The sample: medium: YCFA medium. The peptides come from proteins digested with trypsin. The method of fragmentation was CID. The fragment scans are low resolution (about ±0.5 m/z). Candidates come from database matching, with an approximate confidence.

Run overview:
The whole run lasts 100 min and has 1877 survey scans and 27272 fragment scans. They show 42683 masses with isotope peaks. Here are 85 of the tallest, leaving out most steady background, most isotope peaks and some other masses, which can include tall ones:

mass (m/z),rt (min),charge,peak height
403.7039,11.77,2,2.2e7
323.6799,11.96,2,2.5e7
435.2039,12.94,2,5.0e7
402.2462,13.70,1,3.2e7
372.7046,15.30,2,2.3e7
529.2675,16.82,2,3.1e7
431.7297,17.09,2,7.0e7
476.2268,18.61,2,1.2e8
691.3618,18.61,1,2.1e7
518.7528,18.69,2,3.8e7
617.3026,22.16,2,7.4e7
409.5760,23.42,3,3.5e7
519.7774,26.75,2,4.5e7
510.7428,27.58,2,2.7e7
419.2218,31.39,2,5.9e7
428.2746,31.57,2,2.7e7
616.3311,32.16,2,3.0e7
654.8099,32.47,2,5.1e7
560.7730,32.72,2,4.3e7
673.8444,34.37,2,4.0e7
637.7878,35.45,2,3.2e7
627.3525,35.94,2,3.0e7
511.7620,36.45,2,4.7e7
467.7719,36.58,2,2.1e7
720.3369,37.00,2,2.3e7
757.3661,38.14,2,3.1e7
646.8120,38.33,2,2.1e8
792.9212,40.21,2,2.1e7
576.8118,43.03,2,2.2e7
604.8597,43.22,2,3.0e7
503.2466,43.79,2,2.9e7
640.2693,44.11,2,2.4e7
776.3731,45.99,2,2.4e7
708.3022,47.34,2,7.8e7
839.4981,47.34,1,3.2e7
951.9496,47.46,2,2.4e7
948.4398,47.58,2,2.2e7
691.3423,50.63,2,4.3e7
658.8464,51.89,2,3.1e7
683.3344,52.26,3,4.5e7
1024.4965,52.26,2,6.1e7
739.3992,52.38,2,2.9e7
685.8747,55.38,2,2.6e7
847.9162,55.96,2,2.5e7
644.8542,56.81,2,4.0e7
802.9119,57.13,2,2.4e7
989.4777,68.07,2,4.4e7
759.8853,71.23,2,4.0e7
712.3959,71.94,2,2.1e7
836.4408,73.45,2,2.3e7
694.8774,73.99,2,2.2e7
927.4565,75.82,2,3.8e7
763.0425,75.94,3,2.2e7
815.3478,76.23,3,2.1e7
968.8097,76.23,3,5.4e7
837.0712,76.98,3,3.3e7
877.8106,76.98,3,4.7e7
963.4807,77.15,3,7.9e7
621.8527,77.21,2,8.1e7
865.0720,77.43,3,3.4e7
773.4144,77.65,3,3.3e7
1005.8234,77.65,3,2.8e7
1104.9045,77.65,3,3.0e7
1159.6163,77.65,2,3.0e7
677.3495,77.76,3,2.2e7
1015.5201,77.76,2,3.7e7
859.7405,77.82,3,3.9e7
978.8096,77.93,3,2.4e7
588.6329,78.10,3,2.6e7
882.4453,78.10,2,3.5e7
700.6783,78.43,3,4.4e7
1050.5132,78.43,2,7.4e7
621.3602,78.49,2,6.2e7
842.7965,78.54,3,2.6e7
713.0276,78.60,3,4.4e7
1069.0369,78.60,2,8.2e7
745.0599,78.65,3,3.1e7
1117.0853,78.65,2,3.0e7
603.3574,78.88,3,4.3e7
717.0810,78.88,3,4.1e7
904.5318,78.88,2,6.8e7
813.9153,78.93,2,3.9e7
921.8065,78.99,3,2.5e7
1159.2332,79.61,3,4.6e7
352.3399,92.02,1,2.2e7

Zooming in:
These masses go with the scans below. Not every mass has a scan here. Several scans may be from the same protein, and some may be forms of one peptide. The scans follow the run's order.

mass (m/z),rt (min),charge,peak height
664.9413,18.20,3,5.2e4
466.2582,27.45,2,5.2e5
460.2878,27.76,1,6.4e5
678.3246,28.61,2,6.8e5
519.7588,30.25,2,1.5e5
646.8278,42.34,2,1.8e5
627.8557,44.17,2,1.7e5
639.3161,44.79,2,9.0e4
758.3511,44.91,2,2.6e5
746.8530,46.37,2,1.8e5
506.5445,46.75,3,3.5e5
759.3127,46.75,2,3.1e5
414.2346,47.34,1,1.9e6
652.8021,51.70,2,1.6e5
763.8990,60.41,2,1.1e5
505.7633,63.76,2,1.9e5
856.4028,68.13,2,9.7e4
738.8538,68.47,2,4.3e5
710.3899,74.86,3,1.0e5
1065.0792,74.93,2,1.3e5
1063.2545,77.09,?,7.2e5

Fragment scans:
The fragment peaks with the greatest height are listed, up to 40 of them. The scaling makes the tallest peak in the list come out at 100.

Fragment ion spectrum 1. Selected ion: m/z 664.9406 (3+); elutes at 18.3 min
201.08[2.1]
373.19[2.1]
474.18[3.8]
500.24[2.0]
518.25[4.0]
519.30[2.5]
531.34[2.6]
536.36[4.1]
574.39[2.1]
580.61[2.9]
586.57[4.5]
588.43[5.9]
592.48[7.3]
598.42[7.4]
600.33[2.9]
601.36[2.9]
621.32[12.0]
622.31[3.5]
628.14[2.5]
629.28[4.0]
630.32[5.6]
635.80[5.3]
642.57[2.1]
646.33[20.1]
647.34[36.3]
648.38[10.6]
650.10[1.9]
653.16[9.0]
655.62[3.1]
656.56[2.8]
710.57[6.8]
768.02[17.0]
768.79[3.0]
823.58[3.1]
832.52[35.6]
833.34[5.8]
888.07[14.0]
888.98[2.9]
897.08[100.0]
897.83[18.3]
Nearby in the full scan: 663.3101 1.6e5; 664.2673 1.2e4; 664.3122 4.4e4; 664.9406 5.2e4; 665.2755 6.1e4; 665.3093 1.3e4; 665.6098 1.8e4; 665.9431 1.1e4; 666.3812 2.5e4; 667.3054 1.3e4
Ions assigned: y15(2+) at 897.08 | y14(2+) at 832.52 | y13(2+) at 768.02 | y15-H2O(2+) at 888.07 | y11(2+) at 653.16 | y12(2+) at 710.57 | y10(2+) at 588.43 | y9(2+) at 531.34 | b2 at 201.08 | b5 at 574.39
Peptide call: SLEEDDENNGSQDNDRR - almost certain, 98%

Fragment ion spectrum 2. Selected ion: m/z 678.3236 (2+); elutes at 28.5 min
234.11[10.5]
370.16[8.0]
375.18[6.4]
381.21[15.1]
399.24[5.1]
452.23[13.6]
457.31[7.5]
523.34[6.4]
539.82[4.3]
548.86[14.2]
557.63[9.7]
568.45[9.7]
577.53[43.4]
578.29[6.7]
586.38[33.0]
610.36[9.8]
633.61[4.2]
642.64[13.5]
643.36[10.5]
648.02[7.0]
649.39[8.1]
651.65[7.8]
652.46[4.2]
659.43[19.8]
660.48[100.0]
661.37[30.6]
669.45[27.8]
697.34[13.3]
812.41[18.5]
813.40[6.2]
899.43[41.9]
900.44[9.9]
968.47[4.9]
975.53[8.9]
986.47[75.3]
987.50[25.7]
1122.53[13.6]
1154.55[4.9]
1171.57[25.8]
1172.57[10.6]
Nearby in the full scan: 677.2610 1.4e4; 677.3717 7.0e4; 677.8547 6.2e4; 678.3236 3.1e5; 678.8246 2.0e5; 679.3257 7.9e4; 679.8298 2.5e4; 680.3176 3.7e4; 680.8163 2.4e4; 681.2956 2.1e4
Ions assigned: y10 at 986.47 | y12-H2O(2+) at 577.53 | y9 at 899.43 | y12(2+) at 586.38 | parent-H2O(2+) at 669.45 | y12 at 1171.57 | y10 13C at 987.50 | b7 at 659.43 | y8 at 812.41 | y3 at 381.21 | y11-H2O(2+) at 548.86 | b12 at 1122.53 | y4 at 452.23 | y7 at 697.34 | y12 13C at 1172.57 | y2 at 234.11 | y9 13C at 900.44 | y6 at 610.36 | y11(2+) at 557.63 | b11 at 975.53 | b4 at 370.16 | b5 at 457.31 | y5 at 523.34 | y8 13C at 813.40 | y10-H2O at 968.47 | y12-NH3 at 1154.55
Peptide call: ALGQSSDSSAAFSK - almost certain, 99%

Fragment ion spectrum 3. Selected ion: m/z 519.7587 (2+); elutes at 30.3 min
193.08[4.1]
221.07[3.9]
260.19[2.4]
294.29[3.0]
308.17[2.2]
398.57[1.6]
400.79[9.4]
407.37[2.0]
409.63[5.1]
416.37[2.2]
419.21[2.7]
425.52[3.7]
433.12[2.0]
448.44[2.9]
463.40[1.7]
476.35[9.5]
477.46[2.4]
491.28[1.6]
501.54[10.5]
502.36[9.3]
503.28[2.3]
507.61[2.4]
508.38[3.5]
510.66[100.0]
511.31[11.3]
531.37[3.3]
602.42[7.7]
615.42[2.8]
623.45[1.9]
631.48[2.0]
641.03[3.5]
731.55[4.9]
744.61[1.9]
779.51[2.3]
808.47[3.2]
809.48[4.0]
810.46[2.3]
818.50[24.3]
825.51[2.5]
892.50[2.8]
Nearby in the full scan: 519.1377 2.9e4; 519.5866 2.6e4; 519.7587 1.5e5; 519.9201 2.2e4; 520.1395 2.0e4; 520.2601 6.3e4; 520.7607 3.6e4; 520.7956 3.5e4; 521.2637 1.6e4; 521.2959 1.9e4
Ions assigned: parent-H2O(2+) at 510.66 | y8 at 818.50 | y8-H2O(2+) at 400.79 | y6 at 602.42 | y7 at 731.55 | a2 at 193.08 | b2 at 221.07 | b5 at 508.38 | y5 at 531.37 | b9 at 892.50 | b4-H2O at 419.21 | y2 at 260.19 | b8 at 779.51 | b3 at 308.17 | y4 at 416.37
Peptide call: GYSEADGVIK - almost certain, 99%

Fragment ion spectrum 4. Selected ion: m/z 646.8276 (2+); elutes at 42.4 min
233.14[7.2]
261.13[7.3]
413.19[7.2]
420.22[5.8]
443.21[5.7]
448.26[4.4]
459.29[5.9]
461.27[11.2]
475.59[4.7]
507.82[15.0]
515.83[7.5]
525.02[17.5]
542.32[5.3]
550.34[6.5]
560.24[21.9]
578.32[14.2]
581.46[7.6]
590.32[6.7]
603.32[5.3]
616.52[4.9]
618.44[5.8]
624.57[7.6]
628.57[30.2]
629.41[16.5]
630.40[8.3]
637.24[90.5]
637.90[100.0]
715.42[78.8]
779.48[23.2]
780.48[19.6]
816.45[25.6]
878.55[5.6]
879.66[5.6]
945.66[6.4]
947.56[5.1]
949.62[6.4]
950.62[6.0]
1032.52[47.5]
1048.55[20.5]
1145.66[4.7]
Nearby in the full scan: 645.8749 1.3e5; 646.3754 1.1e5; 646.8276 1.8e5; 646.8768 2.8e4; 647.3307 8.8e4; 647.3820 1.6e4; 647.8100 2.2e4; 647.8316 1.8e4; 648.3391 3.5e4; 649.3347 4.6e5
Ions assigned: parent-H2O(2+) at 637.90 | y7 at 715.42 | y10 at 1032.52 | y8 at 816.45 | b5-H2O at 560.24 | y10-H2O(2+) at 507.82 | b5 at 578.32 | y11-H2O(2+) at 581.46 | b2 at 261.13 | a2 at 233.14 | y11(2+) at 590.32 | a5 at 550.34 | b4-H2O at 459.29 | y6 at 618.44 | y4 at 448.26
Peptide call: IFSETPGLDSAR - almost certain, 99%

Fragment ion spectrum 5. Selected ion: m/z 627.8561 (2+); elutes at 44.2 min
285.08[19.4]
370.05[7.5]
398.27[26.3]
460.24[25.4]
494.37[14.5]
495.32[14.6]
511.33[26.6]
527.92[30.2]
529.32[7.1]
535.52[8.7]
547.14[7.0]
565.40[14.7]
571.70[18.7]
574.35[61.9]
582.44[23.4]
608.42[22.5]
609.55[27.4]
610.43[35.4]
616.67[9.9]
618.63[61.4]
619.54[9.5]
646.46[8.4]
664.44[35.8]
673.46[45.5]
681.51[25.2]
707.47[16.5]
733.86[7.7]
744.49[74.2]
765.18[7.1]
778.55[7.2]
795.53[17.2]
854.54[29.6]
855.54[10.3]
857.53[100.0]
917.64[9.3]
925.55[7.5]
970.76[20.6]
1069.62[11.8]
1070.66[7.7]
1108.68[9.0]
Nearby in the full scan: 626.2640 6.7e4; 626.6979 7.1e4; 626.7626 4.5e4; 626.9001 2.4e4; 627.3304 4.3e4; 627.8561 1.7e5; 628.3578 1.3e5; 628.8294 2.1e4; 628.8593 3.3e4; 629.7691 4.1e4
Ions assigned: y8 at 857.53 | y7 at 744.49 | y5 at 574.35 | parent-H2O(2+) at 618.63 | y6 at 673.46 | b7-NH3 at 664.44 | b5 at 511.33 | b4 at 398.27 | y4 at 460.24 | b7 at 681.51 | b6 at 582.44 | y9 at 970.76 | b3 at 285.08 | b8 at 795.53 | b6-NH3 at 565.40 | b5-NH3 at 494.37 | b11 at 1108.68 | b8-NH3 at 778.55
Peptide call: GNLIIAVNPSEK - almost certain, 99%

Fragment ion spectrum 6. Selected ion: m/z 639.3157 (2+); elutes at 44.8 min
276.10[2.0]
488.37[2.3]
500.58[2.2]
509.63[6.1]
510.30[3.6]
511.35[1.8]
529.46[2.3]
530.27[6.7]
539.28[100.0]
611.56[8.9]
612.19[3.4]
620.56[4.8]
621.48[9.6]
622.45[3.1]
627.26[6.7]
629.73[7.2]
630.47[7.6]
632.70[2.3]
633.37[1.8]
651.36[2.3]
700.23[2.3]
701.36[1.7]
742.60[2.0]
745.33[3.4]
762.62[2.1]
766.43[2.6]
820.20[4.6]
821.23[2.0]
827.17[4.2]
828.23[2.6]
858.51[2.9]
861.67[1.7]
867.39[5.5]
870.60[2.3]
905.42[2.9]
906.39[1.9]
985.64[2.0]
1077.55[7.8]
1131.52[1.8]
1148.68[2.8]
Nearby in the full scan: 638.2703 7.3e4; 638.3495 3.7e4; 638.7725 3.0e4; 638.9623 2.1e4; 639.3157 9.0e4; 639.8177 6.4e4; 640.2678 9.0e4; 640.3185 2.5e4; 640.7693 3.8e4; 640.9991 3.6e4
Ions assigned: y9(2+) at 539.28 | y9 at 1077.55 | parent-H2O(2+) at 630.47 | b6 at 627.26 | y7 at 867.39 | y6 at 766.43 | y4 at 488.37 | y5 at 651.36 | y2 at 276.10 | b10 at 1131.52 | y5-H2O at 633.37
Peptide call: SLPLTDYPDEK - almost certain, 99%

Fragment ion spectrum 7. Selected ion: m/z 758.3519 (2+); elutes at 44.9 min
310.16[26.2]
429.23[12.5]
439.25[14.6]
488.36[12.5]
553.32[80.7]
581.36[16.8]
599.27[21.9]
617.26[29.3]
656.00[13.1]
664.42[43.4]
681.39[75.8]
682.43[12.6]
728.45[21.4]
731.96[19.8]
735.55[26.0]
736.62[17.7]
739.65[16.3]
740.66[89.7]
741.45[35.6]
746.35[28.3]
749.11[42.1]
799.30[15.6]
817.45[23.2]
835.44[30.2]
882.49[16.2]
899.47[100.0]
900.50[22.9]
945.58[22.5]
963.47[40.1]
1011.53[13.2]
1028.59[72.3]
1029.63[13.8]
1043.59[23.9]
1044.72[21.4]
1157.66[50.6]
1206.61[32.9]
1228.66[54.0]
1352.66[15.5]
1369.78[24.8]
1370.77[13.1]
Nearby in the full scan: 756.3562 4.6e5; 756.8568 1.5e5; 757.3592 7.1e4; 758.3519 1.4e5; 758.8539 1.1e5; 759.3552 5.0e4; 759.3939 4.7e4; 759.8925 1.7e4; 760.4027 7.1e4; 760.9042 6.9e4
Ions assigned: y7 at 899.47 | y4 at 553.32 | y5 at 681.39 | y8 at 1028.59 | y10 at 1228.66 | y9 at 1157.66 | y11(2+) at 664.42 | parent-H2O(2+) at 749.11 | b9 at 963.47 | b11 at 1206.61 | b8 at 835.44 | b6 at 617.26 | b7-H2O at 746.35 | y2 at 310.16 | b12 at 1369.78 | b8-H2O at 817.45 | y7 13C at 900.50 | b9-H2O at 945.58 | b6-H2O at 599.27 | y7-NH3 at 882.49 | b12-NH3 at 1352.66 | y3 at 439.25 | y8 13C at 1029.63 | y8-NH3 at 1011.53 | b12 13C at 1370.77 | y5 13C at 682.43 | b5 at 488.36
Peptide call: STVAEEFAQNEYK - almost certain, 99%

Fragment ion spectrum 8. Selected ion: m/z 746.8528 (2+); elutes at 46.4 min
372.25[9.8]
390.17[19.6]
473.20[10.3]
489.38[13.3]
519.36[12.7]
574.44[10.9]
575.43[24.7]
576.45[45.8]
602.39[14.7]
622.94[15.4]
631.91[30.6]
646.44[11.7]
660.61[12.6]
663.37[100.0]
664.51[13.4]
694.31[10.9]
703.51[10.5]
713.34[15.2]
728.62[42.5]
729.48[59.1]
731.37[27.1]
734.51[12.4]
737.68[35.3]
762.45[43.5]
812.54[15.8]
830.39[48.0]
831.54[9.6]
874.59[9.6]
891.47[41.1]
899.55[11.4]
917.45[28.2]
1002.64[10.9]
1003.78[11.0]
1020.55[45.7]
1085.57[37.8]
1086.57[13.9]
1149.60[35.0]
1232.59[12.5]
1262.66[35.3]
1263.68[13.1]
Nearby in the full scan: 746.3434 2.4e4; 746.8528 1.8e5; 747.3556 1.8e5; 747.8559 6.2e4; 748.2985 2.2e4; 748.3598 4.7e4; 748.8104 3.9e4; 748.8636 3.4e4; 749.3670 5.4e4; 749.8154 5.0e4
Ions assigned: y6 at 663.37 | b7 at 830.39 | y5 at 576.45 | y9 at 1020.55 | y7 at 762.45 | y8 at 891.47 | b10-H2O at 1085.57 | parent-H2O(2+) at 737.68 | y11 at 1262.66 | y10 at 1149.60 | y11(2+) at 631.91 | b8 at 917.45 | b6 at 731.37 | y10(2+) at 575.43 | y3 at 390.17 | y11-H2O(2+) at 622.94 | b6-H2O at 713.34 | b5 at 602.39 | b10-H2O 13C at 1086.57 | y6 13C at 664.51 | y4 at 489.38 | y11 13C at 1263.68 | b11 at 1232.59 | y6-NH3 at 646.44 | b4 at 473.20 | y3-H2O at 372.25 | b7 13C at 831.54
Peptide call: TELEEEVSSVENK - almost certain, 99%

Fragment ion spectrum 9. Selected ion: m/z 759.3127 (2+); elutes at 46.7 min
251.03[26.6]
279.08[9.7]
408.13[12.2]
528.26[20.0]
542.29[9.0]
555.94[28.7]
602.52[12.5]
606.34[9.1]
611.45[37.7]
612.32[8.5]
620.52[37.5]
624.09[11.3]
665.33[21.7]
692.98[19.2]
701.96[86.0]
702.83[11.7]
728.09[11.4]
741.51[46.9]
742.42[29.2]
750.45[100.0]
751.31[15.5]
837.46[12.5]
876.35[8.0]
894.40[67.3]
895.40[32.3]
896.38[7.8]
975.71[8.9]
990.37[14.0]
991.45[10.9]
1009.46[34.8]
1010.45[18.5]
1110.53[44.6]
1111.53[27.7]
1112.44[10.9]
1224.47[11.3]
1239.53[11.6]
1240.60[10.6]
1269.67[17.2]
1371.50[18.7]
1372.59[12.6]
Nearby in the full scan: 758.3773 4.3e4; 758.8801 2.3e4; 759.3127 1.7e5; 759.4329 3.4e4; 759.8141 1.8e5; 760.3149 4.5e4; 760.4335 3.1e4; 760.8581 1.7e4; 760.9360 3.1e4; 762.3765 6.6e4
Ions assigned: parent-H2O(2+) at 750.45 | y12(2+) at 701.96 | y8 at 894.40 | y10 at 1110.53 | y11-H2O(2+) at 611.45 | y11(2+) at 620.52 | y9 at 1009.46 | y8 13C at 895.40 | y10(2+) at 555.94 | y10 13C at 1111.53 | a2 at 251.03 | y5 at 665.33 | y4 at 528.26 | y12-H2O(2+) at 692.98 | b12 at 1371.50 | y9 13C at 1010.45 | b9 at 990.37 | b12 13C at 1372.59 | y7 at 837.46 | b3 at 408.13 | y11 at 1239.53 | b5 at 624.09 | b11 at 1224.47 | y11 13C at 1240.60 | b2 at 279.08 | b5-H2O at 606.34 | y8-H2O at 876.35
Peptide call: DYETDGGDHSFFK - almost certain, 99%

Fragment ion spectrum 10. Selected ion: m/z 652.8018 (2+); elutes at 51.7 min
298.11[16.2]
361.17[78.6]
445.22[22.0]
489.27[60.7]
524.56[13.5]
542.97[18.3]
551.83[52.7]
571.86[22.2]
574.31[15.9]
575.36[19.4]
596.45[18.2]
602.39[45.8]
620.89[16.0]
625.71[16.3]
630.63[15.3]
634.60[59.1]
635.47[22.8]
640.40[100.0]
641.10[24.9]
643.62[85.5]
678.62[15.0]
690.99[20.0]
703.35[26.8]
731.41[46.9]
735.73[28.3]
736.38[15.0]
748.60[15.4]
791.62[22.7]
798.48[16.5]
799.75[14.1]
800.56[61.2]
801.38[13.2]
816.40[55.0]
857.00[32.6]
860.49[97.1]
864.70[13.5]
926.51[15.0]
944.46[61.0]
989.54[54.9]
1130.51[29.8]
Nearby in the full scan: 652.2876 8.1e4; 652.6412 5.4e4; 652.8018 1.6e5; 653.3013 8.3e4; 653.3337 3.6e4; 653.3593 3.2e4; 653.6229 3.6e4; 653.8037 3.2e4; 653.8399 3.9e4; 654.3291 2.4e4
Ions assigned: y7 at 860.49 | parent-H2O(2+) at 643.62 | y3 at 361.17 | b8 at 944.46 | y4 at 489.27 | b7 at 816.40 | y8 at 989.54 | y9(2+) at 551.83 | y6 at 731.41 | y5 at 602.39 | b10 at 1130.51 | b6 at 703.35 | b4 at 445.22 | y9-H2O(2+) at 542.97 | b7-H2O at 798.48 | b3-H2O at 298.11 | b5 at 574.31 | b8-H2O at 926.51
Peptide call: DSLEEELQGER - almost certain, 99%

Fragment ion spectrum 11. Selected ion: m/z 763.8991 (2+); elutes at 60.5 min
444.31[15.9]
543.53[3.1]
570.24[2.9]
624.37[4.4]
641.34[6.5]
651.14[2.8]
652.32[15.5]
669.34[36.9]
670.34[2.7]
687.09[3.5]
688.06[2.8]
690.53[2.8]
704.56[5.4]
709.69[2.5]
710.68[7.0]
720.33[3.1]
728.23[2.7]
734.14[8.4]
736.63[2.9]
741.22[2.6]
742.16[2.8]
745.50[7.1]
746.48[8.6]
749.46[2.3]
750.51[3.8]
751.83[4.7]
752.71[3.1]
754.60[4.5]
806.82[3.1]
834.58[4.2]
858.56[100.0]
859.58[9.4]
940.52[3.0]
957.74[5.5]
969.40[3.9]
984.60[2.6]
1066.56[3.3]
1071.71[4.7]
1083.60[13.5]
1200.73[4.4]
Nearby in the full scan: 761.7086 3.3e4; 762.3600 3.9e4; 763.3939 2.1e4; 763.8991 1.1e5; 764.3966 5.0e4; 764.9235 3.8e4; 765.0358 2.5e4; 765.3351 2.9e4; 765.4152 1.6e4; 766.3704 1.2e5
Ions assigned: y8 at 858.56 | b5 at 669.34 | y4 at 444.31 | b5-NH3 at 652.32 | b9 at 1083.60 | y8 13C at 859.58 | a5 at 641.34 | y9 at 957.74 | y10 at 1071.71 | y11 at 1200.73 | b9-NH3 at 1066.56 | y5 at 543.53 | y9-NH3 at 940.52 | b4 at 570.24 | y6 at 690.53 | b5 13C at 670.34 | b8 at 984.60 | b6-NH3 at 749.46
Peptide call: YYENVPAFVPLSK - almost certain, 99%

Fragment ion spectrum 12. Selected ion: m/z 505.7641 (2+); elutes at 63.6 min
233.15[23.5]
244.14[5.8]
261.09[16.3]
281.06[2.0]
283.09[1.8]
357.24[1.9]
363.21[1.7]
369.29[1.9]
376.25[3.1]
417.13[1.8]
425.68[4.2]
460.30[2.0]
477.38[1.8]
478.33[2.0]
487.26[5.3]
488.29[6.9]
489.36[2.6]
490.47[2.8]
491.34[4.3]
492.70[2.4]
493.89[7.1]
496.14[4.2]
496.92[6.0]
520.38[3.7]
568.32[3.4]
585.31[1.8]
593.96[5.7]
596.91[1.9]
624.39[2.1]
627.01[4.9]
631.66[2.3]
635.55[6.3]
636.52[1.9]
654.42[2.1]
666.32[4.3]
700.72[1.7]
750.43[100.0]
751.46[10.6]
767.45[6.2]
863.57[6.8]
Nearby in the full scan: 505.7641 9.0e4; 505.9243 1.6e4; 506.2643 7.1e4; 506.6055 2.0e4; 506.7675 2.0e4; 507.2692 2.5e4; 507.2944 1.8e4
Ions assigned: y6 at 750.43 | a2 at 233.15 | b2 at 261.09 | y6 13C at 751.46 | y7 at 863.57 | y5 at 635.55 | b6 at 767.45 | parent-H2O(2+) at 496.92 | y2 at 244.14 | b4 at 491.34 | y4 at 520.38 | b3 at 376.25 | b5 at 654.42
Peptide call: FLDDYLPK - almost certain, 99%

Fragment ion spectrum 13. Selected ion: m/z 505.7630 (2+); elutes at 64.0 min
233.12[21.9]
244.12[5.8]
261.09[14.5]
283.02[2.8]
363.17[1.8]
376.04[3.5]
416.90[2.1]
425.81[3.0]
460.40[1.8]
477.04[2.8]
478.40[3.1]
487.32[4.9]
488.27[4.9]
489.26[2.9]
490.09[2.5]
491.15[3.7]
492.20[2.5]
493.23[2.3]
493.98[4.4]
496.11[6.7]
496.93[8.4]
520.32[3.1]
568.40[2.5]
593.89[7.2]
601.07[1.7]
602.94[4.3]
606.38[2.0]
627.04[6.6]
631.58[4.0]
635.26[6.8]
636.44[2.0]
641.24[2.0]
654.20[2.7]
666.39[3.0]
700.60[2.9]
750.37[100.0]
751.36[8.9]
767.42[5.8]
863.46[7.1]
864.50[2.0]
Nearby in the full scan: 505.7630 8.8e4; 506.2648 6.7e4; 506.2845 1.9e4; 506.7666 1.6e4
Same precursor as scan 12 and at about the same time. Shared peaks include scan 12's b4, b5, b6, y2, y4, y5, y6 and y7.
Ions assigned: y6 at 750.37 | a2 at 233.12 | b2 at 261.09 | y6 13C at 751.36 | parent-H2O(2+) at 496.93 | y7 at 863.46 | y5 at 635.26 | y2 at 244.12 | b6 at 767.42 | b4 at 491.15 | b3 at 376.04 | y4 at 520.32 | b5 at 654.20 | y5 13C at 636.44
Peptide call: FLDDYLPK - almost certain, 99%

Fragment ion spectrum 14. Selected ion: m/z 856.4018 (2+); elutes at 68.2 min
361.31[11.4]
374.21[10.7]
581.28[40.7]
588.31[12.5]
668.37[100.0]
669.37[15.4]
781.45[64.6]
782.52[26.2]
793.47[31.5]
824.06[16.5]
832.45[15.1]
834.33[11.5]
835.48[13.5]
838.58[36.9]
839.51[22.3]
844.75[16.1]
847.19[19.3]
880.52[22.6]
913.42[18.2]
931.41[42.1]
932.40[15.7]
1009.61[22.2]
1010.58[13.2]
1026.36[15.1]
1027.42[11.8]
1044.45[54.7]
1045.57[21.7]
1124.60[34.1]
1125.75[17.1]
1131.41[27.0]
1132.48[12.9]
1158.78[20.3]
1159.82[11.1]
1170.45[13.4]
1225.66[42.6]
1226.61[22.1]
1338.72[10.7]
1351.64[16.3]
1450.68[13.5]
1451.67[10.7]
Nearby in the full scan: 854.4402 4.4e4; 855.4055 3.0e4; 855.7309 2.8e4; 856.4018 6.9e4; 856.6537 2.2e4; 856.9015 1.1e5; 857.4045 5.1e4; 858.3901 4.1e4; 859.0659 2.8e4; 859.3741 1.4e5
Ions assigned: y6 at 668.37 | y7 at 781.45 | b9 at 1044.45 | y11 at 1225.66 | b8 at 931.41 | y5 at 581.28 | y10 at 1124.60 | b10 at 1131.41 | y7 13C at 782.52 | y8 at 880.52 | y9 at 1009.61 | y11 13C at 1226.61 | b9 13C at 1045.57 | b8-H2O at 913.42 | y10 13C at 1125.75 | b12 at 1351.64 | b8 13C at 932.40 | y6 13C at 669.37 | b7 at 832.45 | b13 at 1450.68 | y9 13C at 1010.58 | b10 13C at 1132.48 | b5 at 588.31 | y3 at 361.31 | b13 13C at 1451.67 | b3 at 374.21 | y12 at 1338.72
Peptide call: DEELTDEVISGYVDK - almost certain, 99%

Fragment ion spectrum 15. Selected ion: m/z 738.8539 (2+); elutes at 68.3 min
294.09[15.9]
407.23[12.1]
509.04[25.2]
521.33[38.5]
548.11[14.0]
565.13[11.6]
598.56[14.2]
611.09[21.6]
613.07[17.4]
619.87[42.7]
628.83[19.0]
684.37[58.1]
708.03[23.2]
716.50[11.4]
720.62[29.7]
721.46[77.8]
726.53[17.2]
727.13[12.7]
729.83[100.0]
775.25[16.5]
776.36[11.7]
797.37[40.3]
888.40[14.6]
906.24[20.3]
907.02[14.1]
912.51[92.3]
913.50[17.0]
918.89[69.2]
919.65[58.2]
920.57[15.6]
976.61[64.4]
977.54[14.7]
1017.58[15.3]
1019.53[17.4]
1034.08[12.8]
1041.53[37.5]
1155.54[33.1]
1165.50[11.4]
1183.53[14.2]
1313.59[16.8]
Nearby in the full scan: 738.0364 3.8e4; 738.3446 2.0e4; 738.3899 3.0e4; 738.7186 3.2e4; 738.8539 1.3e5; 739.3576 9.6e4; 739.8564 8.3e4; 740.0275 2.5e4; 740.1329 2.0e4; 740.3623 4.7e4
Ions assigned: parent-H2O(2+) at 729.83 | y7 at 912.51 | y5 at 684.37 | y6 at 797.37 | y4 at 521.33 | y8 at 1041.53 | y9 at 1155.54 | y10(2+) at 628.83 | y7 13C at 913.50 | y11 at 1313.59 | b7-H2O at 775.25 | a3 or y2 at 294.09 | b10 at 1183.53 | b5-NH3 at 548.11 | y3 at 407.23 | b5 at 565.13 | b10-H2O at 1165.50
Peptide call: YGTNEDLYNLFK - almost certain, 99%

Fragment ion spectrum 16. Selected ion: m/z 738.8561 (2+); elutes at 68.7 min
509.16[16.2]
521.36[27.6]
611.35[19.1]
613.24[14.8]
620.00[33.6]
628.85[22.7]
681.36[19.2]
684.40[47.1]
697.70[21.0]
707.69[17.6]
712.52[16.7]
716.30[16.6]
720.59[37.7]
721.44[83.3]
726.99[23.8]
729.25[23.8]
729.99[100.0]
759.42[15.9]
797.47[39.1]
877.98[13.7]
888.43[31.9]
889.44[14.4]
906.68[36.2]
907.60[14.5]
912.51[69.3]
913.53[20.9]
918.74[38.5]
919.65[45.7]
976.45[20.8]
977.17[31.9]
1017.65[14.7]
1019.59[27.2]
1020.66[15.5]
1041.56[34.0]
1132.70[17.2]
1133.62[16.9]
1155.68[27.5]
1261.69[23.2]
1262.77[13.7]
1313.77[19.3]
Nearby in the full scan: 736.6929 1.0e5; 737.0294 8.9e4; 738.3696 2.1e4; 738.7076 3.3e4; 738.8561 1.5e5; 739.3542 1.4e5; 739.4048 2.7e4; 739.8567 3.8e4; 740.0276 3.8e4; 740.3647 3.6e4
The same precursor as scan 15 and at about the same time. Recurring here: that scan's y4, y5, y6, y7, y8, y9, y10(2+) and y11.
Ions assigned: parent-H2O(2+) at 729.99 | y7 at 912.51 | y5 at 684.40 | y6 at 797.47 | y8 at 1041.56 | y4 at 521.36 | y9 at 1155.68 | y10(2+) at 628.85 | y7 13C at 913.53 | y11 at 1313.77
Peptide call: YGTNEDLYNLFK - almost certain, 99%

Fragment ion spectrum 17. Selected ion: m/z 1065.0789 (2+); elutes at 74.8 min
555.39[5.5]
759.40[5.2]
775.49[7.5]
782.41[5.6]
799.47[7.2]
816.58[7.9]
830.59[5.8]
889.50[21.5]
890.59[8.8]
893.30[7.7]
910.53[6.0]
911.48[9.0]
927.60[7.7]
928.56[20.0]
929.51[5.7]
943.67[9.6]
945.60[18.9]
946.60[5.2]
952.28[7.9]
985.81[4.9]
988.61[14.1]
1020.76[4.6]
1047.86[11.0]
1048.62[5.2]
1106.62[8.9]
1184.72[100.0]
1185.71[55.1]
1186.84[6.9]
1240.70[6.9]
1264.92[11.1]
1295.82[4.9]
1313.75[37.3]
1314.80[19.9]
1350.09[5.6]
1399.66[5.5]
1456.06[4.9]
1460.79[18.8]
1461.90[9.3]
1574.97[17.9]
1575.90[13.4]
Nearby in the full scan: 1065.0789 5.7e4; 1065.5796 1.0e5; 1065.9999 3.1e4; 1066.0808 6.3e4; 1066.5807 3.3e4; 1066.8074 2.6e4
Ions assigned: y11 at 1184.72 | y11 13C at 1185.71 | y12 at 1313.75 | y8 at 889.50 | b8-NH3 at 928.56 | y12 13C at 1314.80 | b8 at 945.60 | y13 at 1460.79 | y14 at 1574.97 | y9 at 988.61 | y14 13C at 1575.90 | y13 13C at 1461.90 | y8 13C at 890.59 | y17(2+) at 952.28 | b7 at 816.58 | b8-H2O at 927.60 | y7 at 775.49 | b7-NH3 at 799.47 | b11 at 1240.70 | b8-NH3 13C at 929.51 | b5 at 555.39 | b8 13C at 946.60 | y12-H2O at 1295.82
Peptide call: ILTNLNFEPVVNGDELTIK - highly likely, 90%

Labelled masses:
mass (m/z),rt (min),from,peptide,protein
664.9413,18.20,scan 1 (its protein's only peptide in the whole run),SLEEDDENNGSQDNDRR,DNA 3'-5' helicase (A0A1M6CG70) (rests on one peptide)
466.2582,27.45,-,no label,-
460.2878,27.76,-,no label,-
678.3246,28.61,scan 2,ALGQSSDSSAAFSK,pheT
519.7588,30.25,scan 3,GYSEADGVIK,Uncharacterized protein (A0A1M6CZM8)
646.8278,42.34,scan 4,IFSETPGLDSAR,Uncharacterized protein (A0A1M6CGR4)
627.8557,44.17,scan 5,GNLIIAVNPSEK,Maltose alpha-D-glucosyltransferase/ alpha-amylase (A0A1M6AQN2)
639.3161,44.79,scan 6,SLPLTDYPDEK,pheT
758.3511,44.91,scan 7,STVAEEFAQNEYK,Uncharacterized protein (A0A1M6CZM8)
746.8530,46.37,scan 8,TELEEEVSSVENK,Uncharacterized protein (A0A1M6CGR4)
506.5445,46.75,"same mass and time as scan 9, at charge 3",DYETDGGDHSFFK,Maltose alpha-D-glucosyltransferase/ alpha-amylase (A0A1M6AQN2)
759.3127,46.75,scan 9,DYETDGGDHSFFK,Maltose alpha-D-glucosyltransferase/ alpha-amylase (A0A1M6AQN2)
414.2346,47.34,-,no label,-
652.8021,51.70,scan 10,DSLEEELQGER,Uncharacterized protein (A0A1M6CGR4)
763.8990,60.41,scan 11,YYENVPAFVPLSK,pheT
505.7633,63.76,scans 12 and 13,FLDDYLPK,Maltose alpha-D-glucosyltransferase/ alpha-amylase (A0A1M6AQN2)
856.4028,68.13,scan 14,DEELTDEVISGYVDK,pheT
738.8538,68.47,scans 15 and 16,YGTNEDLYNLFK,Maltose alpha-D-glucosyltransferase/ alpha-amylase (A0A1M6AQN2)
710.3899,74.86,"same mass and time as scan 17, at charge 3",ILTNLNFEPVVNGDELTIK,pheT
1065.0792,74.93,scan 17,ILTNLNFEPVVNGDELTIK,pheT
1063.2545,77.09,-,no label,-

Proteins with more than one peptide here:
- Scans 2, 6, 11, 14 and 17: 5 peptides of Phenylalanine--tRNA ligase beta subunit (pheT, A0A1M5ZK44, Butyrivibrio fibrisolvens). These scans cover residues 365-378, 445-463, 602-612, 702-714 and 777-791 of its 806 residues.
- Scans 3 and 7: 2 peptides of Uncharacterized protein (SAMN02745229_03428, A0A1M6CZM8, Butyrivibrio fibrisolvens). These scans cover residues 35-47 and 434-443 of its 452 residues.
- Scans 4, 8 and 10: 3 peptides of Uncharacterized protein (SAMN02745229_03345, A0A1M6CGR4, Butyrivibrio fibrisolvens). These scans cover residues 63-73, 415-427 and 464-475 of its 558 residues.
- Scans 5, 9, 12, 13, 15 and 16: 4 peptides of Maltose alpha-D-glucosyltransferase/ alpha-amylase (SAMN02745229_03003, A0A1M6AQN2, Butyrivibrio fibrisolvens). These scans cover residues 74-85, 278-290, 300-307 and 465-476 of its 517 residues.